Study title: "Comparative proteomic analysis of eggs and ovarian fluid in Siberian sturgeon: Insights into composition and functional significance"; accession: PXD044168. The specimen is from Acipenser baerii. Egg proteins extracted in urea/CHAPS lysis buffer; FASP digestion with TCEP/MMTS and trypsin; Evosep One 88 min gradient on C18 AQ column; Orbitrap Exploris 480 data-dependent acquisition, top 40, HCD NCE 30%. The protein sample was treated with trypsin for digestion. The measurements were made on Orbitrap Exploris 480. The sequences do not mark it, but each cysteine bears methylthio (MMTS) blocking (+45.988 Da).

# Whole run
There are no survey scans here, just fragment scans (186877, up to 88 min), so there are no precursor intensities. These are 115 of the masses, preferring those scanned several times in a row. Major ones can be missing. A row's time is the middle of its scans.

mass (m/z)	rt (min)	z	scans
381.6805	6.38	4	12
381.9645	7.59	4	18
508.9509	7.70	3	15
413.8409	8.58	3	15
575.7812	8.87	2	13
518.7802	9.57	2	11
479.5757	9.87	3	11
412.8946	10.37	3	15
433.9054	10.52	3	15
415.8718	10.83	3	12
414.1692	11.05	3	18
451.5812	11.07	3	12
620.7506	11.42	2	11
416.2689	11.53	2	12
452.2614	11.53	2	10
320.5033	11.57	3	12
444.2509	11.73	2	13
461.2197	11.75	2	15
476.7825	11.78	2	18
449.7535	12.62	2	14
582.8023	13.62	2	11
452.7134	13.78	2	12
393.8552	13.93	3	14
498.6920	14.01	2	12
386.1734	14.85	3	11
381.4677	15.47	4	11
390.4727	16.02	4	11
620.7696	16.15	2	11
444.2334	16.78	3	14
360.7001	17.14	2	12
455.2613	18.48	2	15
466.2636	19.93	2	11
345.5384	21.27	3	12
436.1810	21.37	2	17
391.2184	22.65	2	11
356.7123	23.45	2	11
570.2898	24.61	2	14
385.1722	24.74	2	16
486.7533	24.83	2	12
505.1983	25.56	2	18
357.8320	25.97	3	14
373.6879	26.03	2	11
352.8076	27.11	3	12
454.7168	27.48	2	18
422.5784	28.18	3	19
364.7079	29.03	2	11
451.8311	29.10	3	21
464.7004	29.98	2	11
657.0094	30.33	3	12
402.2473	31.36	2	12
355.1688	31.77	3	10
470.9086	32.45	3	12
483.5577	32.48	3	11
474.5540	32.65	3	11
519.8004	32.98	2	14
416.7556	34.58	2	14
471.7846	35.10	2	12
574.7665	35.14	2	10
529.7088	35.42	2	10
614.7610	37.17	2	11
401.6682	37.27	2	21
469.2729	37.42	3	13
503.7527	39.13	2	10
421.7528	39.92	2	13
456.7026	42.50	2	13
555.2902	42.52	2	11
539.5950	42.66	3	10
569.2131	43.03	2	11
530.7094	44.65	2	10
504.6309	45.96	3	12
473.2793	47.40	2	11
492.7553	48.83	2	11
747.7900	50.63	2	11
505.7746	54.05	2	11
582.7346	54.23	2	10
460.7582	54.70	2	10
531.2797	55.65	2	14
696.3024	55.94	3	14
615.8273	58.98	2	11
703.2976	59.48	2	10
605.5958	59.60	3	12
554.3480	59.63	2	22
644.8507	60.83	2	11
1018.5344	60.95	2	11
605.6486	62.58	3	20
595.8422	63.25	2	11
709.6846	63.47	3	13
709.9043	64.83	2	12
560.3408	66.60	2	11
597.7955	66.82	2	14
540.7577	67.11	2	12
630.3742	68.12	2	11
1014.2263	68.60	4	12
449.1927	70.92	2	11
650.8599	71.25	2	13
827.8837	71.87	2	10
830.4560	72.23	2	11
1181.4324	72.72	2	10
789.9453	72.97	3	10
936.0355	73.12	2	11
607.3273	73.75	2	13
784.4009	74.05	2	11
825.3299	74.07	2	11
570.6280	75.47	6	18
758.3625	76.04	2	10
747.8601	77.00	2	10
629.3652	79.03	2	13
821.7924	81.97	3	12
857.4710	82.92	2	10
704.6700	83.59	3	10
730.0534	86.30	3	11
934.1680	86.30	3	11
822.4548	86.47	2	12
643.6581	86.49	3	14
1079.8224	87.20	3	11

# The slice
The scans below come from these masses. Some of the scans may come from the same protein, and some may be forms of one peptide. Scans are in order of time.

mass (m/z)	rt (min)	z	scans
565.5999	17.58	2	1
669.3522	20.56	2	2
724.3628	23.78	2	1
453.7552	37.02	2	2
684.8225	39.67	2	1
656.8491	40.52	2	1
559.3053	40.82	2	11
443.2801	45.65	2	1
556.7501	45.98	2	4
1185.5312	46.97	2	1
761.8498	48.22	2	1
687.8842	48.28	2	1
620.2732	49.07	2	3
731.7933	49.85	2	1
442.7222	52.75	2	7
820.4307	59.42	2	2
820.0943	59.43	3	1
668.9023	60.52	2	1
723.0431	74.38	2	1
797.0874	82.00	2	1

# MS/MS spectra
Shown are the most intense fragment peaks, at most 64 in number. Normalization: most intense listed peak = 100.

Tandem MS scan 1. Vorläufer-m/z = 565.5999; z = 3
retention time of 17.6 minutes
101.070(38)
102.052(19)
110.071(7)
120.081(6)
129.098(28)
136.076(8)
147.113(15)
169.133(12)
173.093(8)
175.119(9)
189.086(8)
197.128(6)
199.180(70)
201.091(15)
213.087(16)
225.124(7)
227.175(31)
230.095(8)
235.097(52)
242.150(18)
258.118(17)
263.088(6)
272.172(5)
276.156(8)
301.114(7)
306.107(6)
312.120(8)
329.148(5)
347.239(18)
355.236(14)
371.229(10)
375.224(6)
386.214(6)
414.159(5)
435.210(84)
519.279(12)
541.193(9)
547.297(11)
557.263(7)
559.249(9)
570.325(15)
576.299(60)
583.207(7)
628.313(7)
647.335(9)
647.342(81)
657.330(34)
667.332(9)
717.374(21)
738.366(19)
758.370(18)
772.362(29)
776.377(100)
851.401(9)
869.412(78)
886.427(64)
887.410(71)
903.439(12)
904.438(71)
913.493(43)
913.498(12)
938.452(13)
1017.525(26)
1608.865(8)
Fragment assignments:
Q immonium 101.070
y6 738.366
y1 147.113
y8 938.452
y5 667.332
Y immonium 136.076
y2 276.156
b6 628.313
b5 557.263
y3 375.224
Shortlist:
  GKENQAEAEAEYVEK (90%)
Protein: Propionyl-CoA carboxylase beta chain, mitochondrial (EOD39_8458, A0A444U3N4, Acipenser ruthenus)

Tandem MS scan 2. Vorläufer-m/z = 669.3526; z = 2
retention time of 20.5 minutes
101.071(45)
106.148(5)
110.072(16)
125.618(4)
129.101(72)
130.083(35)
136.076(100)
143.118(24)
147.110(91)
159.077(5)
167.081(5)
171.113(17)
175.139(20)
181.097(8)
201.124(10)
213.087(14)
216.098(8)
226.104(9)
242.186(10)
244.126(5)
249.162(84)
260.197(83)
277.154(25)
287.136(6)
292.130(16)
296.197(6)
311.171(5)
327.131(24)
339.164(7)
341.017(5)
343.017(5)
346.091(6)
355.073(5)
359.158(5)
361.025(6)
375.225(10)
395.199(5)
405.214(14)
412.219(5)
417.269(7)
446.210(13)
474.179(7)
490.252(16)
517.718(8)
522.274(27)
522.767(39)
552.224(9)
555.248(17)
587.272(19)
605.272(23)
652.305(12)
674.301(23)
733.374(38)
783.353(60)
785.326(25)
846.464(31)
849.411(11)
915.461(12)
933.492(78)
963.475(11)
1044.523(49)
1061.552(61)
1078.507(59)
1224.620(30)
Fragment assignments:
Y immonium 136.076
y1 147.110
a2 249.162
y2 260.197
y8 933.492
y1-H2O 129.101
y9 1061.552
b9 1078.507
y9-NH3 1044.523
Q immonium 101.071
y9-NH3++ 522.767
y6 733.374
y7 846.464
y10 1224.620
y9-H2O++ 522.274
b2 277.154
y5 605.272
y5-H2O 587.272
y4 490.252
int(YQ) 292.130
b3 405.214
b8 963.475
int(SL) 201.124
y3 375.225
y2-H2O 242.186
int(QS) 216.098
int(DDD) 346.091
int(KDD) 359.158
Shortlist:
  LYQSLKDDDIK (99%)
Protein: Mesencephalic astrocyte-derived neurotrophic factor (EOD39_18652, A0A444V0B6, Acipenser ruthenus)

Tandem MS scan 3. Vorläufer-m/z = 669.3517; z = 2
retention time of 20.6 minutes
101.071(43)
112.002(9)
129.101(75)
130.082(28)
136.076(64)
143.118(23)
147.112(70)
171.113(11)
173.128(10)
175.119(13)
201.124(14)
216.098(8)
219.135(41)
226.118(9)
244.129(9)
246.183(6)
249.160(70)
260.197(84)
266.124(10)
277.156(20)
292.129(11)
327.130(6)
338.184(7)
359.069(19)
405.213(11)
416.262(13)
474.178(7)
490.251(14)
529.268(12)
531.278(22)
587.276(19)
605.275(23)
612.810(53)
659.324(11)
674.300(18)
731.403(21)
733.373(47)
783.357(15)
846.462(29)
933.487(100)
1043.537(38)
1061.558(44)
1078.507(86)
Same precursor as scan 2 and at about the same time. Recurring here: scan 2's y1, y2, y4, y5, y6, y7, y8 and y9.
Fragment assignments:
y8 933.487
b9 1078.507
y2 260.197
y1-H2O 129.101
a2 249.160
y1 147.112
Y immonium 136.076
y10++ 612.810
y6 733.373
y9 1061.558
Q immonium 101.071
y9-H2O 1043.537
y7 846.462
y5 605.275
y9++ 531.278
b2 277.156
y5-H2O 587.276
int(SL) 201.124
y4 490.251
int(YQ) 292.129
b3 405.213
int(SL-CO) 173.128
int(KD) 244.129
int(QS) 216.098
Shortlist:
  LYQSLKDDDIK (99%)
Protein: Mesencephalic astrocyte-derived neurotrophic factor (EOD39_18652, A0A444V0B6, Acipenser ruthenus)

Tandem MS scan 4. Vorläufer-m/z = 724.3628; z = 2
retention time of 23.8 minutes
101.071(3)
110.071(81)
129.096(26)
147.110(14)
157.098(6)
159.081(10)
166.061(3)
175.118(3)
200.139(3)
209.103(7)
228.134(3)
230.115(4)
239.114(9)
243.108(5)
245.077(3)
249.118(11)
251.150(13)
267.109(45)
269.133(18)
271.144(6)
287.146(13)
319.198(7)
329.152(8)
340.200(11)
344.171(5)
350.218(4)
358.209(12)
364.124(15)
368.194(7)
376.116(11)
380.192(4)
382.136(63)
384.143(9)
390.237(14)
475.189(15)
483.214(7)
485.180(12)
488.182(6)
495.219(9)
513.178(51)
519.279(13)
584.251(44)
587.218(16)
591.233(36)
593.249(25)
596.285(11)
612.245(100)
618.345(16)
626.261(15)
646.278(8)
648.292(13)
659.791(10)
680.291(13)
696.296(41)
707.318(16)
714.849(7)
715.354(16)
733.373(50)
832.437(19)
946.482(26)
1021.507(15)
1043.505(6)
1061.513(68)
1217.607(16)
Fragment assignments:
y10 1061.513
y7 733.373
y9 946.482
y8 832.437
y6 618.345
y12 1217.607
p-NH3++ 715.354
y4 390.237
y1 147.110
y5 519.279
p-H2O++ 714.849
b6-H2O 483.214
y3 319.198
b5-H2O 368.194
y10-H2O 1043.505
b3 230.115
a2 101.071
Shortlist:
  AGTGVDNVDVEAATK selected as M+1 (99%)
Protein: D-3-phosphoglycerate dehydrogenase (EOD39_2719, A0A444TYX4, Acipenser ruthenus)

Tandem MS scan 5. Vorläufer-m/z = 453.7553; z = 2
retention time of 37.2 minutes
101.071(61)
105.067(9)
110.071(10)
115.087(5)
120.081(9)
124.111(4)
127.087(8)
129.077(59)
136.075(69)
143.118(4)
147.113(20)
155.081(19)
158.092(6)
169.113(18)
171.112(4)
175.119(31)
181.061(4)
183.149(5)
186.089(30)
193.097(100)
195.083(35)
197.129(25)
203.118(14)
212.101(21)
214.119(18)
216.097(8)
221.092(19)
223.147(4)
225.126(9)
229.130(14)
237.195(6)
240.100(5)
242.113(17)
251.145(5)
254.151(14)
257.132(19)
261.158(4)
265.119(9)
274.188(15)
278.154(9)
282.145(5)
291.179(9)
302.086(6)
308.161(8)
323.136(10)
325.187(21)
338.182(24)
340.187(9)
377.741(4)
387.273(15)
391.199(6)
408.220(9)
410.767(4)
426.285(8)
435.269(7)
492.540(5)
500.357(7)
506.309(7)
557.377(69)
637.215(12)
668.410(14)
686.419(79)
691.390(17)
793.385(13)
Fragment assignments:
a2 193.097
y6 686.419
Y immonium 136.075
y5 557.377
y1 175.119
b2 221.092
y3 387.273
y2 274.188
y6-H2O 668.410
y4 500.357
y1-NH3 158.092
Shortlist:
  GYEGLIVR (99%)
Protein: D-3-phosphoglycerate dehydrogenase (EOD39_2719, A0A444TYX4, Acipenser ruthenus)

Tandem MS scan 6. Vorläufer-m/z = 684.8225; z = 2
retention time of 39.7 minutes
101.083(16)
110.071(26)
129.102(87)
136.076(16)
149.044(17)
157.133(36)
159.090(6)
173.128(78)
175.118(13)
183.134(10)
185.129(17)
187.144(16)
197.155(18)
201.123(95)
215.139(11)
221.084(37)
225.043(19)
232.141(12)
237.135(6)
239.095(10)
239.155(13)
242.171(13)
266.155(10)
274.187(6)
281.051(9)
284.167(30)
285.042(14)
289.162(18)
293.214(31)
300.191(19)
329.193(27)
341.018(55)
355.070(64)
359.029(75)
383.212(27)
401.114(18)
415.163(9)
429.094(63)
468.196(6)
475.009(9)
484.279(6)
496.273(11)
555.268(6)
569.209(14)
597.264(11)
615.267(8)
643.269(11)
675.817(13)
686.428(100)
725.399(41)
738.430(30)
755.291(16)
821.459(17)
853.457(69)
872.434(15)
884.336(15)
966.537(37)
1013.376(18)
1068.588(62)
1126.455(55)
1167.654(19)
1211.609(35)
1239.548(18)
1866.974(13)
Fragment assignments:
y1-H2O 129.102
y9 1126.455
y10 1239.548
y8 1013.376
y6 755.291
y7 884.336
y5 569.209
p-NH3++ 675.817
W immonium 159.090
Shortlist:
  KILEEWGESCK selected as M+1 (90%)
Protein: Mesencephalic astrocyte-derived neurotrophic factor (EOD39_18652, A0A444V0B6, Acipenser ruthenus)

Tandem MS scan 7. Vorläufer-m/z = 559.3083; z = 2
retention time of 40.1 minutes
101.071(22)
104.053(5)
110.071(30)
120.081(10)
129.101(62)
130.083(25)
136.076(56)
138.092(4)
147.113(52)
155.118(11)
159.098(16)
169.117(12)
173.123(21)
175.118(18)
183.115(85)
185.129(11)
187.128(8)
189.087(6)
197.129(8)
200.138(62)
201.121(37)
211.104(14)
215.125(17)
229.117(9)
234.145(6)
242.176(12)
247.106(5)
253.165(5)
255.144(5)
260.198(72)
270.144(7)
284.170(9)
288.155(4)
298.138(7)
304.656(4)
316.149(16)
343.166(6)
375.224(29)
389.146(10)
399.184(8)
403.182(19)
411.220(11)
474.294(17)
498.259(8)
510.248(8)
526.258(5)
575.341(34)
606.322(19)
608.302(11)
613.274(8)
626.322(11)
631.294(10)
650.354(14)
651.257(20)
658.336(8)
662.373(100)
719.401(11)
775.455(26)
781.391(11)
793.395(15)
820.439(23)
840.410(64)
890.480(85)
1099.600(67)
Fragment assignments:
y6 662.373
y8 890.480
int(LS-H2O) 183.115
y2 260.198
b8-H2O 840.410
a2 200.138
y1-H2O 129.101
y1 147.113
int(LS) 201.121
y5 575.341
y3 375.224
y7 775.455
a1 101.071
int(STVD) 403.182
y4 474.294
int(DLS) 316.149
b2-NH3 211.104
b6-H2O 626.322
int(DL) 229.117
int(STV-H2O) 270.144
int(DLS-H2O) 298.138
b3 343.166
int(ST) 189.087
b5-NH3 526.258
int(STV) 288.155
Shortlist:
  QVDLSTVDLK (99%)
Protein: Mesencephalic astrocyte-derived neurotrophic factor (EOD39_18652, A0A444V0B6, Acipenser ruthenus)

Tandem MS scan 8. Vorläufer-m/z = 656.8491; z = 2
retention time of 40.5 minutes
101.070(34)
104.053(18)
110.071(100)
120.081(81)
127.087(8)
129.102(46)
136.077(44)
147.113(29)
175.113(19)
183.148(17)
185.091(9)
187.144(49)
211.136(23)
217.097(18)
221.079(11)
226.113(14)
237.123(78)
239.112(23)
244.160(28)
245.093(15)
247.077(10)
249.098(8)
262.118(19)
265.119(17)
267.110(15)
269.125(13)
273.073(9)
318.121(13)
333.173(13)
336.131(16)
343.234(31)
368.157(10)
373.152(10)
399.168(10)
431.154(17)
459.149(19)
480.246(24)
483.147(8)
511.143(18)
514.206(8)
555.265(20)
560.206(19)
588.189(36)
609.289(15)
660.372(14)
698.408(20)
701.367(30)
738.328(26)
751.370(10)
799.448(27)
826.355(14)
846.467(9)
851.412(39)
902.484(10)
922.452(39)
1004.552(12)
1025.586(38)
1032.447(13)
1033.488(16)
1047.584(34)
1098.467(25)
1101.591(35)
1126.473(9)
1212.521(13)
Fragment assignments:
a2 237.123
y1-H2O 129.102
Y immonium 136.077
Q immonium 101.070
y9 1047.584
y3 343.234
y1 147.113
b2 265.119
Shortlist:
  TYSYVNQLPVK selected as M+1 (40%)
Protein: NPC intracellular cholesterol transporter 2 (npc2, A0AAD8D1E6, Acipenser oxyrinchus), if the peptide is right

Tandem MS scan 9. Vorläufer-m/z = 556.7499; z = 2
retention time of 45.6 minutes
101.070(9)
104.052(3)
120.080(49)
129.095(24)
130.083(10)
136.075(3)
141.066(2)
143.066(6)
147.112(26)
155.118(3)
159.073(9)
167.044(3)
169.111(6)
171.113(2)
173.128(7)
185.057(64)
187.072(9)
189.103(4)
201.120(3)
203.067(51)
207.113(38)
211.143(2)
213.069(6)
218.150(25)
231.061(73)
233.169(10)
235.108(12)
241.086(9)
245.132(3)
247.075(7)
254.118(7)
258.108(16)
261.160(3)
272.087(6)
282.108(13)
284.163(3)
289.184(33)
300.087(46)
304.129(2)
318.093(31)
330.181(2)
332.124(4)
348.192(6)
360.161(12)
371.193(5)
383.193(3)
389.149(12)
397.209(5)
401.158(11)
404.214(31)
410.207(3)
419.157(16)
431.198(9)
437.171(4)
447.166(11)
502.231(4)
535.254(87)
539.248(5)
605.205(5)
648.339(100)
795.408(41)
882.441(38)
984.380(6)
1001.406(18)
Fragment assignments:
y6 648.339
y5 535.254
b2 231.061
a2 203.067
F immonium 120.080
y7 795.408
y8 882.441
int(SF-CO) 207.113
y3 289.184
y4 404.214
b3 318.093
y1 147.112
y2 218.150
int(DAA) 258.108
int(MDAA) 389.149
int(SF) 235.108
int(IMD) 360.161
int(DA) 187.072
int(IMDA) 431.198
int(MD) 247.075
int(SFI) 348.192
int(FI) 261.160
int(IM) 245.132
M immonium 104.052
int(SFI-H2O) 330.181
Shortlist:
  DDSFIMDAAK (99%)
Protein: Ubiquitin carboxyl-terminal hydrolase (Uchl1, A0AAD8LV68, Acipenser oxyrinchus)

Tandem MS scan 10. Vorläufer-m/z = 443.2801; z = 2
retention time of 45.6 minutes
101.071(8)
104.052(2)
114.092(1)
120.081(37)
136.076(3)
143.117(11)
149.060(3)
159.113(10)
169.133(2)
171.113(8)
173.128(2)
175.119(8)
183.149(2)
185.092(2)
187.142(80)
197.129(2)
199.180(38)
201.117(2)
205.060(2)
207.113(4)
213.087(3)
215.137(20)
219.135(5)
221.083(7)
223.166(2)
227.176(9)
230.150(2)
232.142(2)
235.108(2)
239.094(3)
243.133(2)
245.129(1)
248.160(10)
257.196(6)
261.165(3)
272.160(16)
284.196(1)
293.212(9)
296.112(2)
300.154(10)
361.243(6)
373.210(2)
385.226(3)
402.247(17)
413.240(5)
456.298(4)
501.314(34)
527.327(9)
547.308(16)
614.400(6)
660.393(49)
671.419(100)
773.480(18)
Fragment assignments:
y7 671.419
a2 187.142
y5 501.314
b2 215.137
y4 402.247
b3 272.160
int(LG-CO) 143.117
int(LG) 171.113
y1 175.119
y6 614.400
b2-H2O 197.129
y2 232.142
int(LGI) 284.196
Shortlist:
  TLGIVGLGR (99%)
Protein: D-3-phosphoglycerate dehydrogenase (EOD39_2719, A0A444TYX4, Acipenser ruthenus)
Likely interfering peptide: ILLGELTK (2+, m/z 443.78): b2 227.176, y2 248.160, y3 361.243, y5 547.308, y6 660.393, y7 773.480

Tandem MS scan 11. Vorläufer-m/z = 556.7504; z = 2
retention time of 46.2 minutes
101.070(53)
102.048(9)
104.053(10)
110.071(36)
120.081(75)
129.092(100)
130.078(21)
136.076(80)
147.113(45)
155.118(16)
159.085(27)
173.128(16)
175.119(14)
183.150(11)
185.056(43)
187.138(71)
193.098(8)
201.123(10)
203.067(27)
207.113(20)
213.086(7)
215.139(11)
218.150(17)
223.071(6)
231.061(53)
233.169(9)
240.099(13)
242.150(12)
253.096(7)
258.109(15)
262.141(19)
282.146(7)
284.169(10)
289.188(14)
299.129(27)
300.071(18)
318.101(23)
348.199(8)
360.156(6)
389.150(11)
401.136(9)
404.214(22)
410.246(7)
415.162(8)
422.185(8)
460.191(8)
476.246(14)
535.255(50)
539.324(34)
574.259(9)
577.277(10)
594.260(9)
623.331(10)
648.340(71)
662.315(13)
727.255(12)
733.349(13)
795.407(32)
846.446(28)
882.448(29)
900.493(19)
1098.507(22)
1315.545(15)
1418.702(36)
The same precursor as scan 9. The peaks in common include scan 9's y1, y2, y3, y4, y5, y6, y7 and y8.
Fragment assignments:
F immonium 120.081
y6 648.340
b2 231.061
y5 535.255
y1 147.113
y7 795.407
y8 882.448
a2 203.067
y4 404.214
y2 218.150
int(DAA) 258.109
y3 289.188
int(MDAA) 389.150
y2-NH3 201.123
M immonium 104.053
Shortlist:
  DDSFIMDAAK (99%)
Protein: Ubiquitin carboxyl-terminal hydrolase (Uchl1, A0AAD8LV68, Acipenser oxyrinchus)

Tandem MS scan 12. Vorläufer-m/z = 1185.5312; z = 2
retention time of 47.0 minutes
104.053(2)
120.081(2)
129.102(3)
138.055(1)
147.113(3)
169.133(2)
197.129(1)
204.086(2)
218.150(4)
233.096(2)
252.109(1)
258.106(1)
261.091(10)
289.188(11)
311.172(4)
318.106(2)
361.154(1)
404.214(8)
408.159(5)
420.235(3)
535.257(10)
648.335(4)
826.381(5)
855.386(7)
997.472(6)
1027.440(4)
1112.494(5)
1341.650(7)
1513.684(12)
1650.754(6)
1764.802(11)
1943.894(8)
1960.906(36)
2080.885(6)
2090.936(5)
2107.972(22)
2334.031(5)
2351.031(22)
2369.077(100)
Compared with scan 11, this peptide measures about 1257.56 Da heavier. Shared peaks include scan 11's y1, y2, y3, y4, y5 and y6.
Fragment assignments:
y18 1960.906
y19 2107.972
y14 1513.684
y16 1764.802
y3 289.188
y5 535.257
y18-NH3 1943.894
y4 404.214
y12 1341.650
y15 1650.754
y9 997.472
y19-NH3 2090.936
y10 1112.494
y2 218.150
y6 648.335
int(PVN) 311.172
y1-H2O 129.102
y1 147.113
F immonium 120.081
M immonium 104.053
int(PV-CO) 169.133
int(NH) 252.109
int(PV) 197.129
Shortlist:
  M[Oxidation]DFPVNHGDTKDDSFIMDAAK (90%)
Protein: Ubiquitin carboxyl-terminal hydrolase (Uchl1, A0AAD8LV68, Acipenser oxyrinchus)

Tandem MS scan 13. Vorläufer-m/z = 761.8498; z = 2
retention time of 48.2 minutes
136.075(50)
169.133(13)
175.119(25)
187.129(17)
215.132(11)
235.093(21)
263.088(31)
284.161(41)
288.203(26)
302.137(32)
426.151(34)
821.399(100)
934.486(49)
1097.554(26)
Fragment assignments:
y9 821.399
Y immonium 136.075
y10 934.486
b3 426.151
b2 263.088
y11 1097.554
a2 235.093
Shortlist:
  LCYYIGATSDAATK (90%)
Protein: Mesencephalic astrocyte-derived neurotrophic factor (EOD39_18652, A0A444V0B6, Acipenser ruthenus)

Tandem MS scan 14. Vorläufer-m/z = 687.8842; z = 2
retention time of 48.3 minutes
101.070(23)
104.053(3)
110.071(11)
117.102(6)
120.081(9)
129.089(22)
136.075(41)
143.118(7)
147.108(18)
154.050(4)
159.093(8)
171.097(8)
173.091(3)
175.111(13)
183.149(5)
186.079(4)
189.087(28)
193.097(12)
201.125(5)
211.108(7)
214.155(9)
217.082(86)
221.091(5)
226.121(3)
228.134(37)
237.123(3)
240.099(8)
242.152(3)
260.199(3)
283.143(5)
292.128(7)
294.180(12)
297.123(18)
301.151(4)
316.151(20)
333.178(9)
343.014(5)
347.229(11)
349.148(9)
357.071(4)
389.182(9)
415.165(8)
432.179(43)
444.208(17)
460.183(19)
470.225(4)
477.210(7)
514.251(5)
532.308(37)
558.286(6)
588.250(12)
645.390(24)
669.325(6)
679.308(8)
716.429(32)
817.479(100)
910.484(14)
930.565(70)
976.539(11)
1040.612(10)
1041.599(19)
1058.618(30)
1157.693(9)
Fragment assignments:
y8 817.479
b2 217.082
y9 930.565
int(VQ) 228.134
y5 532.308
y7 716.429
y10 1058.618
a2 189.087
y6 645.390
Q immonium 101.070
b3 316.151
y10-NH3 1041.599
b4 444.208
y3 347.229
y10-H2O 1040.612
y11 1157.693
int(QI-CO) 214.155
int(SL) 201.125
int(TA) 173.091
int(QI) 242.152
y2 260.199
Shortlist:
  SEVQITALGQSLK selected as M+1 (99%)
Protein: D-3-phosphoglycerate dehydrogenase (EOD39_2719, A0A444TYX4, Acipenser ruthenus)

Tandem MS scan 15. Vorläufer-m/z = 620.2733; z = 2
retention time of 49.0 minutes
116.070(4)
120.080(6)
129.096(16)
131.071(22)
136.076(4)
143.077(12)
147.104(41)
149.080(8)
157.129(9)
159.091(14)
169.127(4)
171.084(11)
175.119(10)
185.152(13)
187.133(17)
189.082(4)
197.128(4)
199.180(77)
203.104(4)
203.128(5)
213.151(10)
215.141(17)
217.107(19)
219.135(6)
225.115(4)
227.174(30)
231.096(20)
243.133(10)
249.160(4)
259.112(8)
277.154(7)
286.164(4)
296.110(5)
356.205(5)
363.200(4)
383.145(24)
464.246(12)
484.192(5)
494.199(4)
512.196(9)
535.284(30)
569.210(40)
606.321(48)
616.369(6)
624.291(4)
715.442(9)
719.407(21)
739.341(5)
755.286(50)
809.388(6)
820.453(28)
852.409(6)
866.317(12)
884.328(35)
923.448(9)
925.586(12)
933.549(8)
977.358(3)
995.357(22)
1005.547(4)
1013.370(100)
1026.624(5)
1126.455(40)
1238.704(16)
Fragment assignments:
y8 1013.370
a2 199.180
y6 755.286
y5 569.210
y9 1126.455
y7 884.328
b2 227.174
y3 383.145
y8-H2O 995.357
int(LE-CO) 215.141
W immonium 159.091
y7-H2O 866.317
int(LE) 243.133
y2 296.110
Shortlist:
  ILEEWGESCK (99%)
Protein: Mesencephalic astrocyte-derived neurotrophic factor (EOD39_18652, A0A444V0B6, Acipenser ruthenus)

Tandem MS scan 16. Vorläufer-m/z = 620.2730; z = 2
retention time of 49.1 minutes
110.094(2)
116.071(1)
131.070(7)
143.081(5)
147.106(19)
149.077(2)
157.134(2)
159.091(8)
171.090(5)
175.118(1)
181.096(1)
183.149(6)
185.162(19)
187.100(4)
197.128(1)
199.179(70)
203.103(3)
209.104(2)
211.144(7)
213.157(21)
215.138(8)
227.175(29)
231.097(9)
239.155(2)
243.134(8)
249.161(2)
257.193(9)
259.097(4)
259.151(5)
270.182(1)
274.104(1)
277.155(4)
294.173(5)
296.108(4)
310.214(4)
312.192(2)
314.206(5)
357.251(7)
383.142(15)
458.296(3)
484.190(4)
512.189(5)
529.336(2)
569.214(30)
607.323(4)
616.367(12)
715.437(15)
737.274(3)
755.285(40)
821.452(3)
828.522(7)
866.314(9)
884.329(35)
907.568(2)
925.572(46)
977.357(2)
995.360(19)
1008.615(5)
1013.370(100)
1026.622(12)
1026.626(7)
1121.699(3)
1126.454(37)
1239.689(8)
Same precursor as scan 15 and at about the same time. Recurring here: scan 15's b2, y2, y3, y6, y7, y8 and y9.
Fragment assignments:
y8 1013.370
a2 199.179
y6 755.285
y9 1126.454
y7 884.329
b2 227.175
y8-H2O 995.360
y3 383.142
y7-H2O 866.314
int(LE-CO) 215.138
W immonium 159.091
int(LE) 243.134
y4 512.189
y2 296.108
y6-H2O 737.274
int(GES) 274.104
Shortlist:
  ILEEWGESCK (99%)
Protein: Mesencephalic astrocyte-derived neurotrophic factor (EOD39_18652, A0A444V0B6, Acipenser ruthenus)

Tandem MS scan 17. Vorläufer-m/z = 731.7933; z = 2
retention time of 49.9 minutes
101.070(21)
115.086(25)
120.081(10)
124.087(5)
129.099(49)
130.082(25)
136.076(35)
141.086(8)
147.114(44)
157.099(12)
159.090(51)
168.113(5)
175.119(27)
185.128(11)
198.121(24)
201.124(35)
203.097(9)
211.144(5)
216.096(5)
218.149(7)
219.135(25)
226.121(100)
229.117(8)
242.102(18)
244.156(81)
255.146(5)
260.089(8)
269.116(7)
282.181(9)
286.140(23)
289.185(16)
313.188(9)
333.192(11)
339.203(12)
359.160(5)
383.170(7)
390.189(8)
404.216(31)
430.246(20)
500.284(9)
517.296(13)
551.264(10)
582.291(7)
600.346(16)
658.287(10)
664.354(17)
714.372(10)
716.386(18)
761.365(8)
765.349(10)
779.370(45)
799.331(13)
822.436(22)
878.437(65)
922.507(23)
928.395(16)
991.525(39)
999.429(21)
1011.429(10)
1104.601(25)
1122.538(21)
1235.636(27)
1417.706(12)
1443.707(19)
Fragment assignments: none made
Shortlist: unassigned

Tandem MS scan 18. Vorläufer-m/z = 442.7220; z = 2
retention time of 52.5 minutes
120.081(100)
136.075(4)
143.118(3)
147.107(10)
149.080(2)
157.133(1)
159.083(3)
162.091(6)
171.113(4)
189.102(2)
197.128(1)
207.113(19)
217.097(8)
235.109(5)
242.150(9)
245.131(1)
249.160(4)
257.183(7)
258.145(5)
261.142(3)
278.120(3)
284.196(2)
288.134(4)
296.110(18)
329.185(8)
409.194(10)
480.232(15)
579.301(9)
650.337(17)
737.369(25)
Fragment assignments:
F immonium 120.081
y7 737.369
a2 207.113
y2 296.110
y6 650.337
y4 480.232
y3 409.194
int(AVA) 242.150
y5 579.301
b2-H2O 217.097
int(SAVA) 329.185
int(SAV) 258.145
b2 235.109
int(AV) 171.113
b3-H2O 288.134
int(AV-CO) 143.118
int(VAL) 284.196
Shortlist:
  FSAVALCK (99%)
Protein: Ubiquitin carboxyl-terminal hydrolase (Uchl1, A0AAD8LV68, Acipenser oxyrinchus)

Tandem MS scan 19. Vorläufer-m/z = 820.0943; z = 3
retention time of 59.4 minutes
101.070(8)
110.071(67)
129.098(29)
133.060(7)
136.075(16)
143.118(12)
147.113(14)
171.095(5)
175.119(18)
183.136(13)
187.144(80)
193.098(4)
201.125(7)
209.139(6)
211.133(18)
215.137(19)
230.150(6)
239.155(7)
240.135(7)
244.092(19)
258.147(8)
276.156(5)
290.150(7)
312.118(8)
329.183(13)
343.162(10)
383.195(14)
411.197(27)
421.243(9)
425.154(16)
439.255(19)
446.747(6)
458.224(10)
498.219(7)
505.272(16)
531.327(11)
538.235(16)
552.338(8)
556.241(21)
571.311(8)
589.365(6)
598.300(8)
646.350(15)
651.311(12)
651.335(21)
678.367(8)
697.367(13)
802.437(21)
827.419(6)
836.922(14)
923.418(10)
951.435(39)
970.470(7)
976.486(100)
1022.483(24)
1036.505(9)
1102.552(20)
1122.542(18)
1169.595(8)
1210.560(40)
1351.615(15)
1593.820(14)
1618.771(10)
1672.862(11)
Fragment assignments:
y8 976.486
a2 187.144
H immonium 110.071
int(PVEI) 439.255
b2 215.137
y4 538.235
Y immonium 136.075
y3 425.154
y1 147.113
y14++ 836.922
int(PLSYHV) 697.367
b3 329.183
y5 651.311
y14 1672.862
b4 458.224
int(NEV) 343.162
y10-NH3++ 598.300
int(PVEII) 552.338
y2-H2O 258.147
y2 276.156
Shortlist:
  TINEVTKPLSYHVPVEIICEK (99%)
Protein: Mesencephalic astrocyte-derived neurotrophic factor (EOD39_18652, A0A444V0B6, Acipenser ruthenus)

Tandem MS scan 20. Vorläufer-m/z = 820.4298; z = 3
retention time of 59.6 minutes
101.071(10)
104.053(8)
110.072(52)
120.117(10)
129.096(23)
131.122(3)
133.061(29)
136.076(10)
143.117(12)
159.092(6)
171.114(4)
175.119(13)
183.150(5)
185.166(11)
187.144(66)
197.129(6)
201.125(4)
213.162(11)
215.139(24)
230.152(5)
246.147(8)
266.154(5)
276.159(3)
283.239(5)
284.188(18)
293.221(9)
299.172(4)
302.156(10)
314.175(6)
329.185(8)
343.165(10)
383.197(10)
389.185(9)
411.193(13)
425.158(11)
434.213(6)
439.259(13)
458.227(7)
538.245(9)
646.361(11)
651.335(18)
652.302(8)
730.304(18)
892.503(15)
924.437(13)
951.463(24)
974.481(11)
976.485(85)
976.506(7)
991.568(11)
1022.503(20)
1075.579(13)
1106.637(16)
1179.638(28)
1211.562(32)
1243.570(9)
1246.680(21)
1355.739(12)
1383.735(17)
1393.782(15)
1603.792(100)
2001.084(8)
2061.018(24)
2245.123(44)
Fragment assignments:
y8 976.485
a2 187.144
H immonium 110.072
b2 215.139
b11 1246.680
y5 651.335
b12 1383.735
int(PVEI) 439.259
y9 1075.579
a12 1355.739
y3 425.158
Y immonium 136.076
int(NEV) 343.165
y4 538.245
y17 2001.084
b3 329.185
b4 458.227
b2-H2O 197.129
y2 276.159
Shortlist:
  TINEVTKPLSYHVPVEIICEK selected as M+1 (90%)
Protein: Mesencephalic astrocyte-derived neurotrophic factor (EOD39_18652, A0A444V0B6, Acipenser ruthenus)

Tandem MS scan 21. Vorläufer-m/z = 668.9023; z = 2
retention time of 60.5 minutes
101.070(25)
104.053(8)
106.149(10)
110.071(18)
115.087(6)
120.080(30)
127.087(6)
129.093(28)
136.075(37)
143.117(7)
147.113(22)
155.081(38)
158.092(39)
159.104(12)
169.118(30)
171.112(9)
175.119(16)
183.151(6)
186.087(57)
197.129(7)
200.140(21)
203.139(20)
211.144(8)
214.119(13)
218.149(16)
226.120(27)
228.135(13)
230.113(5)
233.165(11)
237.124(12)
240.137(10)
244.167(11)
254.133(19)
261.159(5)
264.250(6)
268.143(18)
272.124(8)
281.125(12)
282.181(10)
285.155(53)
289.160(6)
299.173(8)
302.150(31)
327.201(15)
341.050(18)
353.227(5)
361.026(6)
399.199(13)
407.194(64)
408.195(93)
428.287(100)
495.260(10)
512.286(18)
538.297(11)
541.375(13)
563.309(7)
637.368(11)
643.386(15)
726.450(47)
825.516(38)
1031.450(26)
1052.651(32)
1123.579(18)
Fragment assignments:
y4 428.287
b2 186.087
b3 285.155
y7 726.450
a2 158.092
y8 825.516
y10 1052.651
y1 147.113
y2-H2O 200.140
b5 512.286
y2 218.149
int(VNL) 327.201
y5 541.375
b4 399.199
b5-NH3 495.260
int(ALP) 282.181
int(NAL) 299.173
Shortlist:
  NAVNLVNALPLAK (99%)
Protein: D-3-phosphoglycerate dehydrogenase (EOD39_2719, A0A444TYX4, Acipenser ruthenus)

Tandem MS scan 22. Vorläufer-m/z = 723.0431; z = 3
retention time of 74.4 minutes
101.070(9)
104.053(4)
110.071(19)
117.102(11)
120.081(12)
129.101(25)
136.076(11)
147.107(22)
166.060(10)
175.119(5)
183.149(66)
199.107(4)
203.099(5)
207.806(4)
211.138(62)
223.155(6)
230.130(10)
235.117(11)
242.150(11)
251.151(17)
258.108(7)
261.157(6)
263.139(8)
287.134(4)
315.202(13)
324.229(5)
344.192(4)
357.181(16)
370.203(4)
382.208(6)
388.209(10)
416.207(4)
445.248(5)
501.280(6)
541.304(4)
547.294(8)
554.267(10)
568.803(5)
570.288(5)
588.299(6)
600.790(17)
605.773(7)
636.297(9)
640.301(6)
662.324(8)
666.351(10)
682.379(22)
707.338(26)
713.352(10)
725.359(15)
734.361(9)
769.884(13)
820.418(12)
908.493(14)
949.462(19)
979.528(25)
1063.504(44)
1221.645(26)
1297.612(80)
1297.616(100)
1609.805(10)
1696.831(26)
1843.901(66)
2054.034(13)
Fragment assignments:
y11 1297.612
a2 183.149
y17 1843.901
y9 1063.504
y16 1696.831
y6 707.338
H immonium 110.071
y8 949.462
y10++ 600.790
int(NEI) 357.181
y13-H2O++ 725.359
y19 2054.034
y14++ 769.884
y7 820.418
F immonium 120.081
int(QI) 242.150
y15 1609.805
Q immonium 101.070
y5 636.297
y13++ 734.361
int(PHNEIA) 662.324
y11-H2O++ 640.301
y1 175.119
b3 324.229
int(PIFS) 445.248
int(SAAG) 287.134
Shortlist:
  IPIFSAAGLPHNEIAAQICR (99%)
Protein: Vacuolar proton pump subunit B (Atp6v1b2, A0AAD8D9I5, Acipenser oxyrinchus)

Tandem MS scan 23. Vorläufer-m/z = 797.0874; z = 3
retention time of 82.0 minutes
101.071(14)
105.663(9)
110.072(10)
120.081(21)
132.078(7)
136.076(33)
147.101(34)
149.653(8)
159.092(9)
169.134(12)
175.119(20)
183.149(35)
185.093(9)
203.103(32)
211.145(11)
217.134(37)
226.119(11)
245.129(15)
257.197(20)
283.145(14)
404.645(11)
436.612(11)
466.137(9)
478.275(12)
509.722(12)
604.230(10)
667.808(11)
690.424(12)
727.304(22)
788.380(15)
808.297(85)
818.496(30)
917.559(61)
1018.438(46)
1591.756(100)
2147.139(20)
Fragment assignments:
y7 808.297
b10 917.559
y9 1018.438
b9 818.496
F immonium 120.081
y9++ 509.722
b5 478.275
b7 690.424
y7++ 404.645
H immonium 110.072
Shortlist:
  AIVHGVIAGVPIPFPIPNEDGCK (90%)
Protein: NPC intracellular cholesterol transporter 2 (npc2, A0AAD8D1E6, Acipenser oxyrinchus)

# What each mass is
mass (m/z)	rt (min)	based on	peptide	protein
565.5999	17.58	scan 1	GKENQAEAEAEYVEK	Propionyl-CoA carboxylase beta chain, mitochondrial (A0A444U3N4)
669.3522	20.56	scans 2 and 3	LYQSLKDDDIK	Mesencephalic astrocyte-derived neurotrophic factor (A0A444V0B6)
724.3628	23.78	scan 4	AGTGVDNVDVEAATK selected as M+1	D-3-phosphoglycerate dehydrogenase (A0A444TYX4)
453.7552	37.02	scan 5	GYEGLIVR	D-3-phosphoglycerate dehydrogenase (A0A444TYX4)
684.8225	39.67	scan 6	KILEEWGESCK selected as M+1	Mesencephalic astrocyte-derived neurotrophic factor (A0A444V0B6)
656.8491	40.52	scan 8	TYSYVNQLPVK selected as M+1 (only a guess)	npc2, if the peptide is right
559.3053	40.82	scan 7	QVDLSTVDLK	Mesencephalic astrocyte-derived neurotrophic factor (A0A444V0B6)
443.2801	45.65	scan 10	TLGIVGLGR	D-3-phosphoglycerate dehydrogenase (A0A444TYX4)
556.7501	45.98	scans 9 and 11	DDSFIMDAAK	Uchl1
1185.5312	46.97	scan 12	M[Oxidation]DFPVNHGDTKDDSFIMDAAK	Uchl1
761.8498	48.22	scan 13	LCYYIGATSDAATK	Mesencephalic astrocyte-derived neurotrophic factor (A0A444V0B6)
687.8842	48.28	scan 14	SEVQITALGQSLK selected as M+1	D-3-phosphoglycerate dehydrogenase (A0A444TYX4)
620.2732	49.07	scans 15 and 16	ILEEWGESCK	Mesencephalic astrocyte-derived neurotrophic factor (A0A444V0B6)
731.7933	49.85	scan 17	no label	-
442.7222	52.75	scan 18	FSAVALCK	Uchl1
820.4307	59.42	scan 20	TINEVTKPLSYHVPVEIICEK selected as M+1	Mesencephalic astrocyte-derived neurotrophic factor (A0A444V0B6)
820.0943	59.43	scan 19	TINEVTKPLSYHVPVEIICEK	Mesencephalic astrocyte-derived neurotrophic factor (A0A444V0B6)
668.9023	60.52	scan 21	NAVNLVNALPLAK	D-3-phosphoglycerate dehydrogenase (A0A444TYX4)
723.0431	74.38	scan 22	IPIFSAAGLPHNEIAAQICR	Atp6v1b2
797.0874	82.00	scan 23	AIVHGVIAGVPIPFPIPNEDGCK	npc2

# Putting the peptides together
- Scans 2, 3, 6, 7, 13, 15, 16, 19 and 20: 6 peptides of Mesencephalic astrocyte-derived neurotrophic factor (EOD39_18652, A0A444V0B6, Acipenser ruthenus). These scans cover residues 4-14, 38-72, 88-97 and 106-116 of its 146 residues.
- Scans 4, 5, 10, 14 and 21: 5 peptides of D-3-phosphoglycerate dehydrogenase (EOD39_2719, A0A444TYX4, Acipenser ruthenus). These scans cover residues 47-54, 76-90, 147-155, 352-364 and 385-397 of its 1052 residues.
- Scans 9, 11, 12 and 18: 3 peptides of Ubiquitin carboxyl-terminal hydrolase (Uchl1, A0AAD8LV68, Acipenser oxyrinchus). These scans cover residues 181-201 and 216-223 of its 224 residues.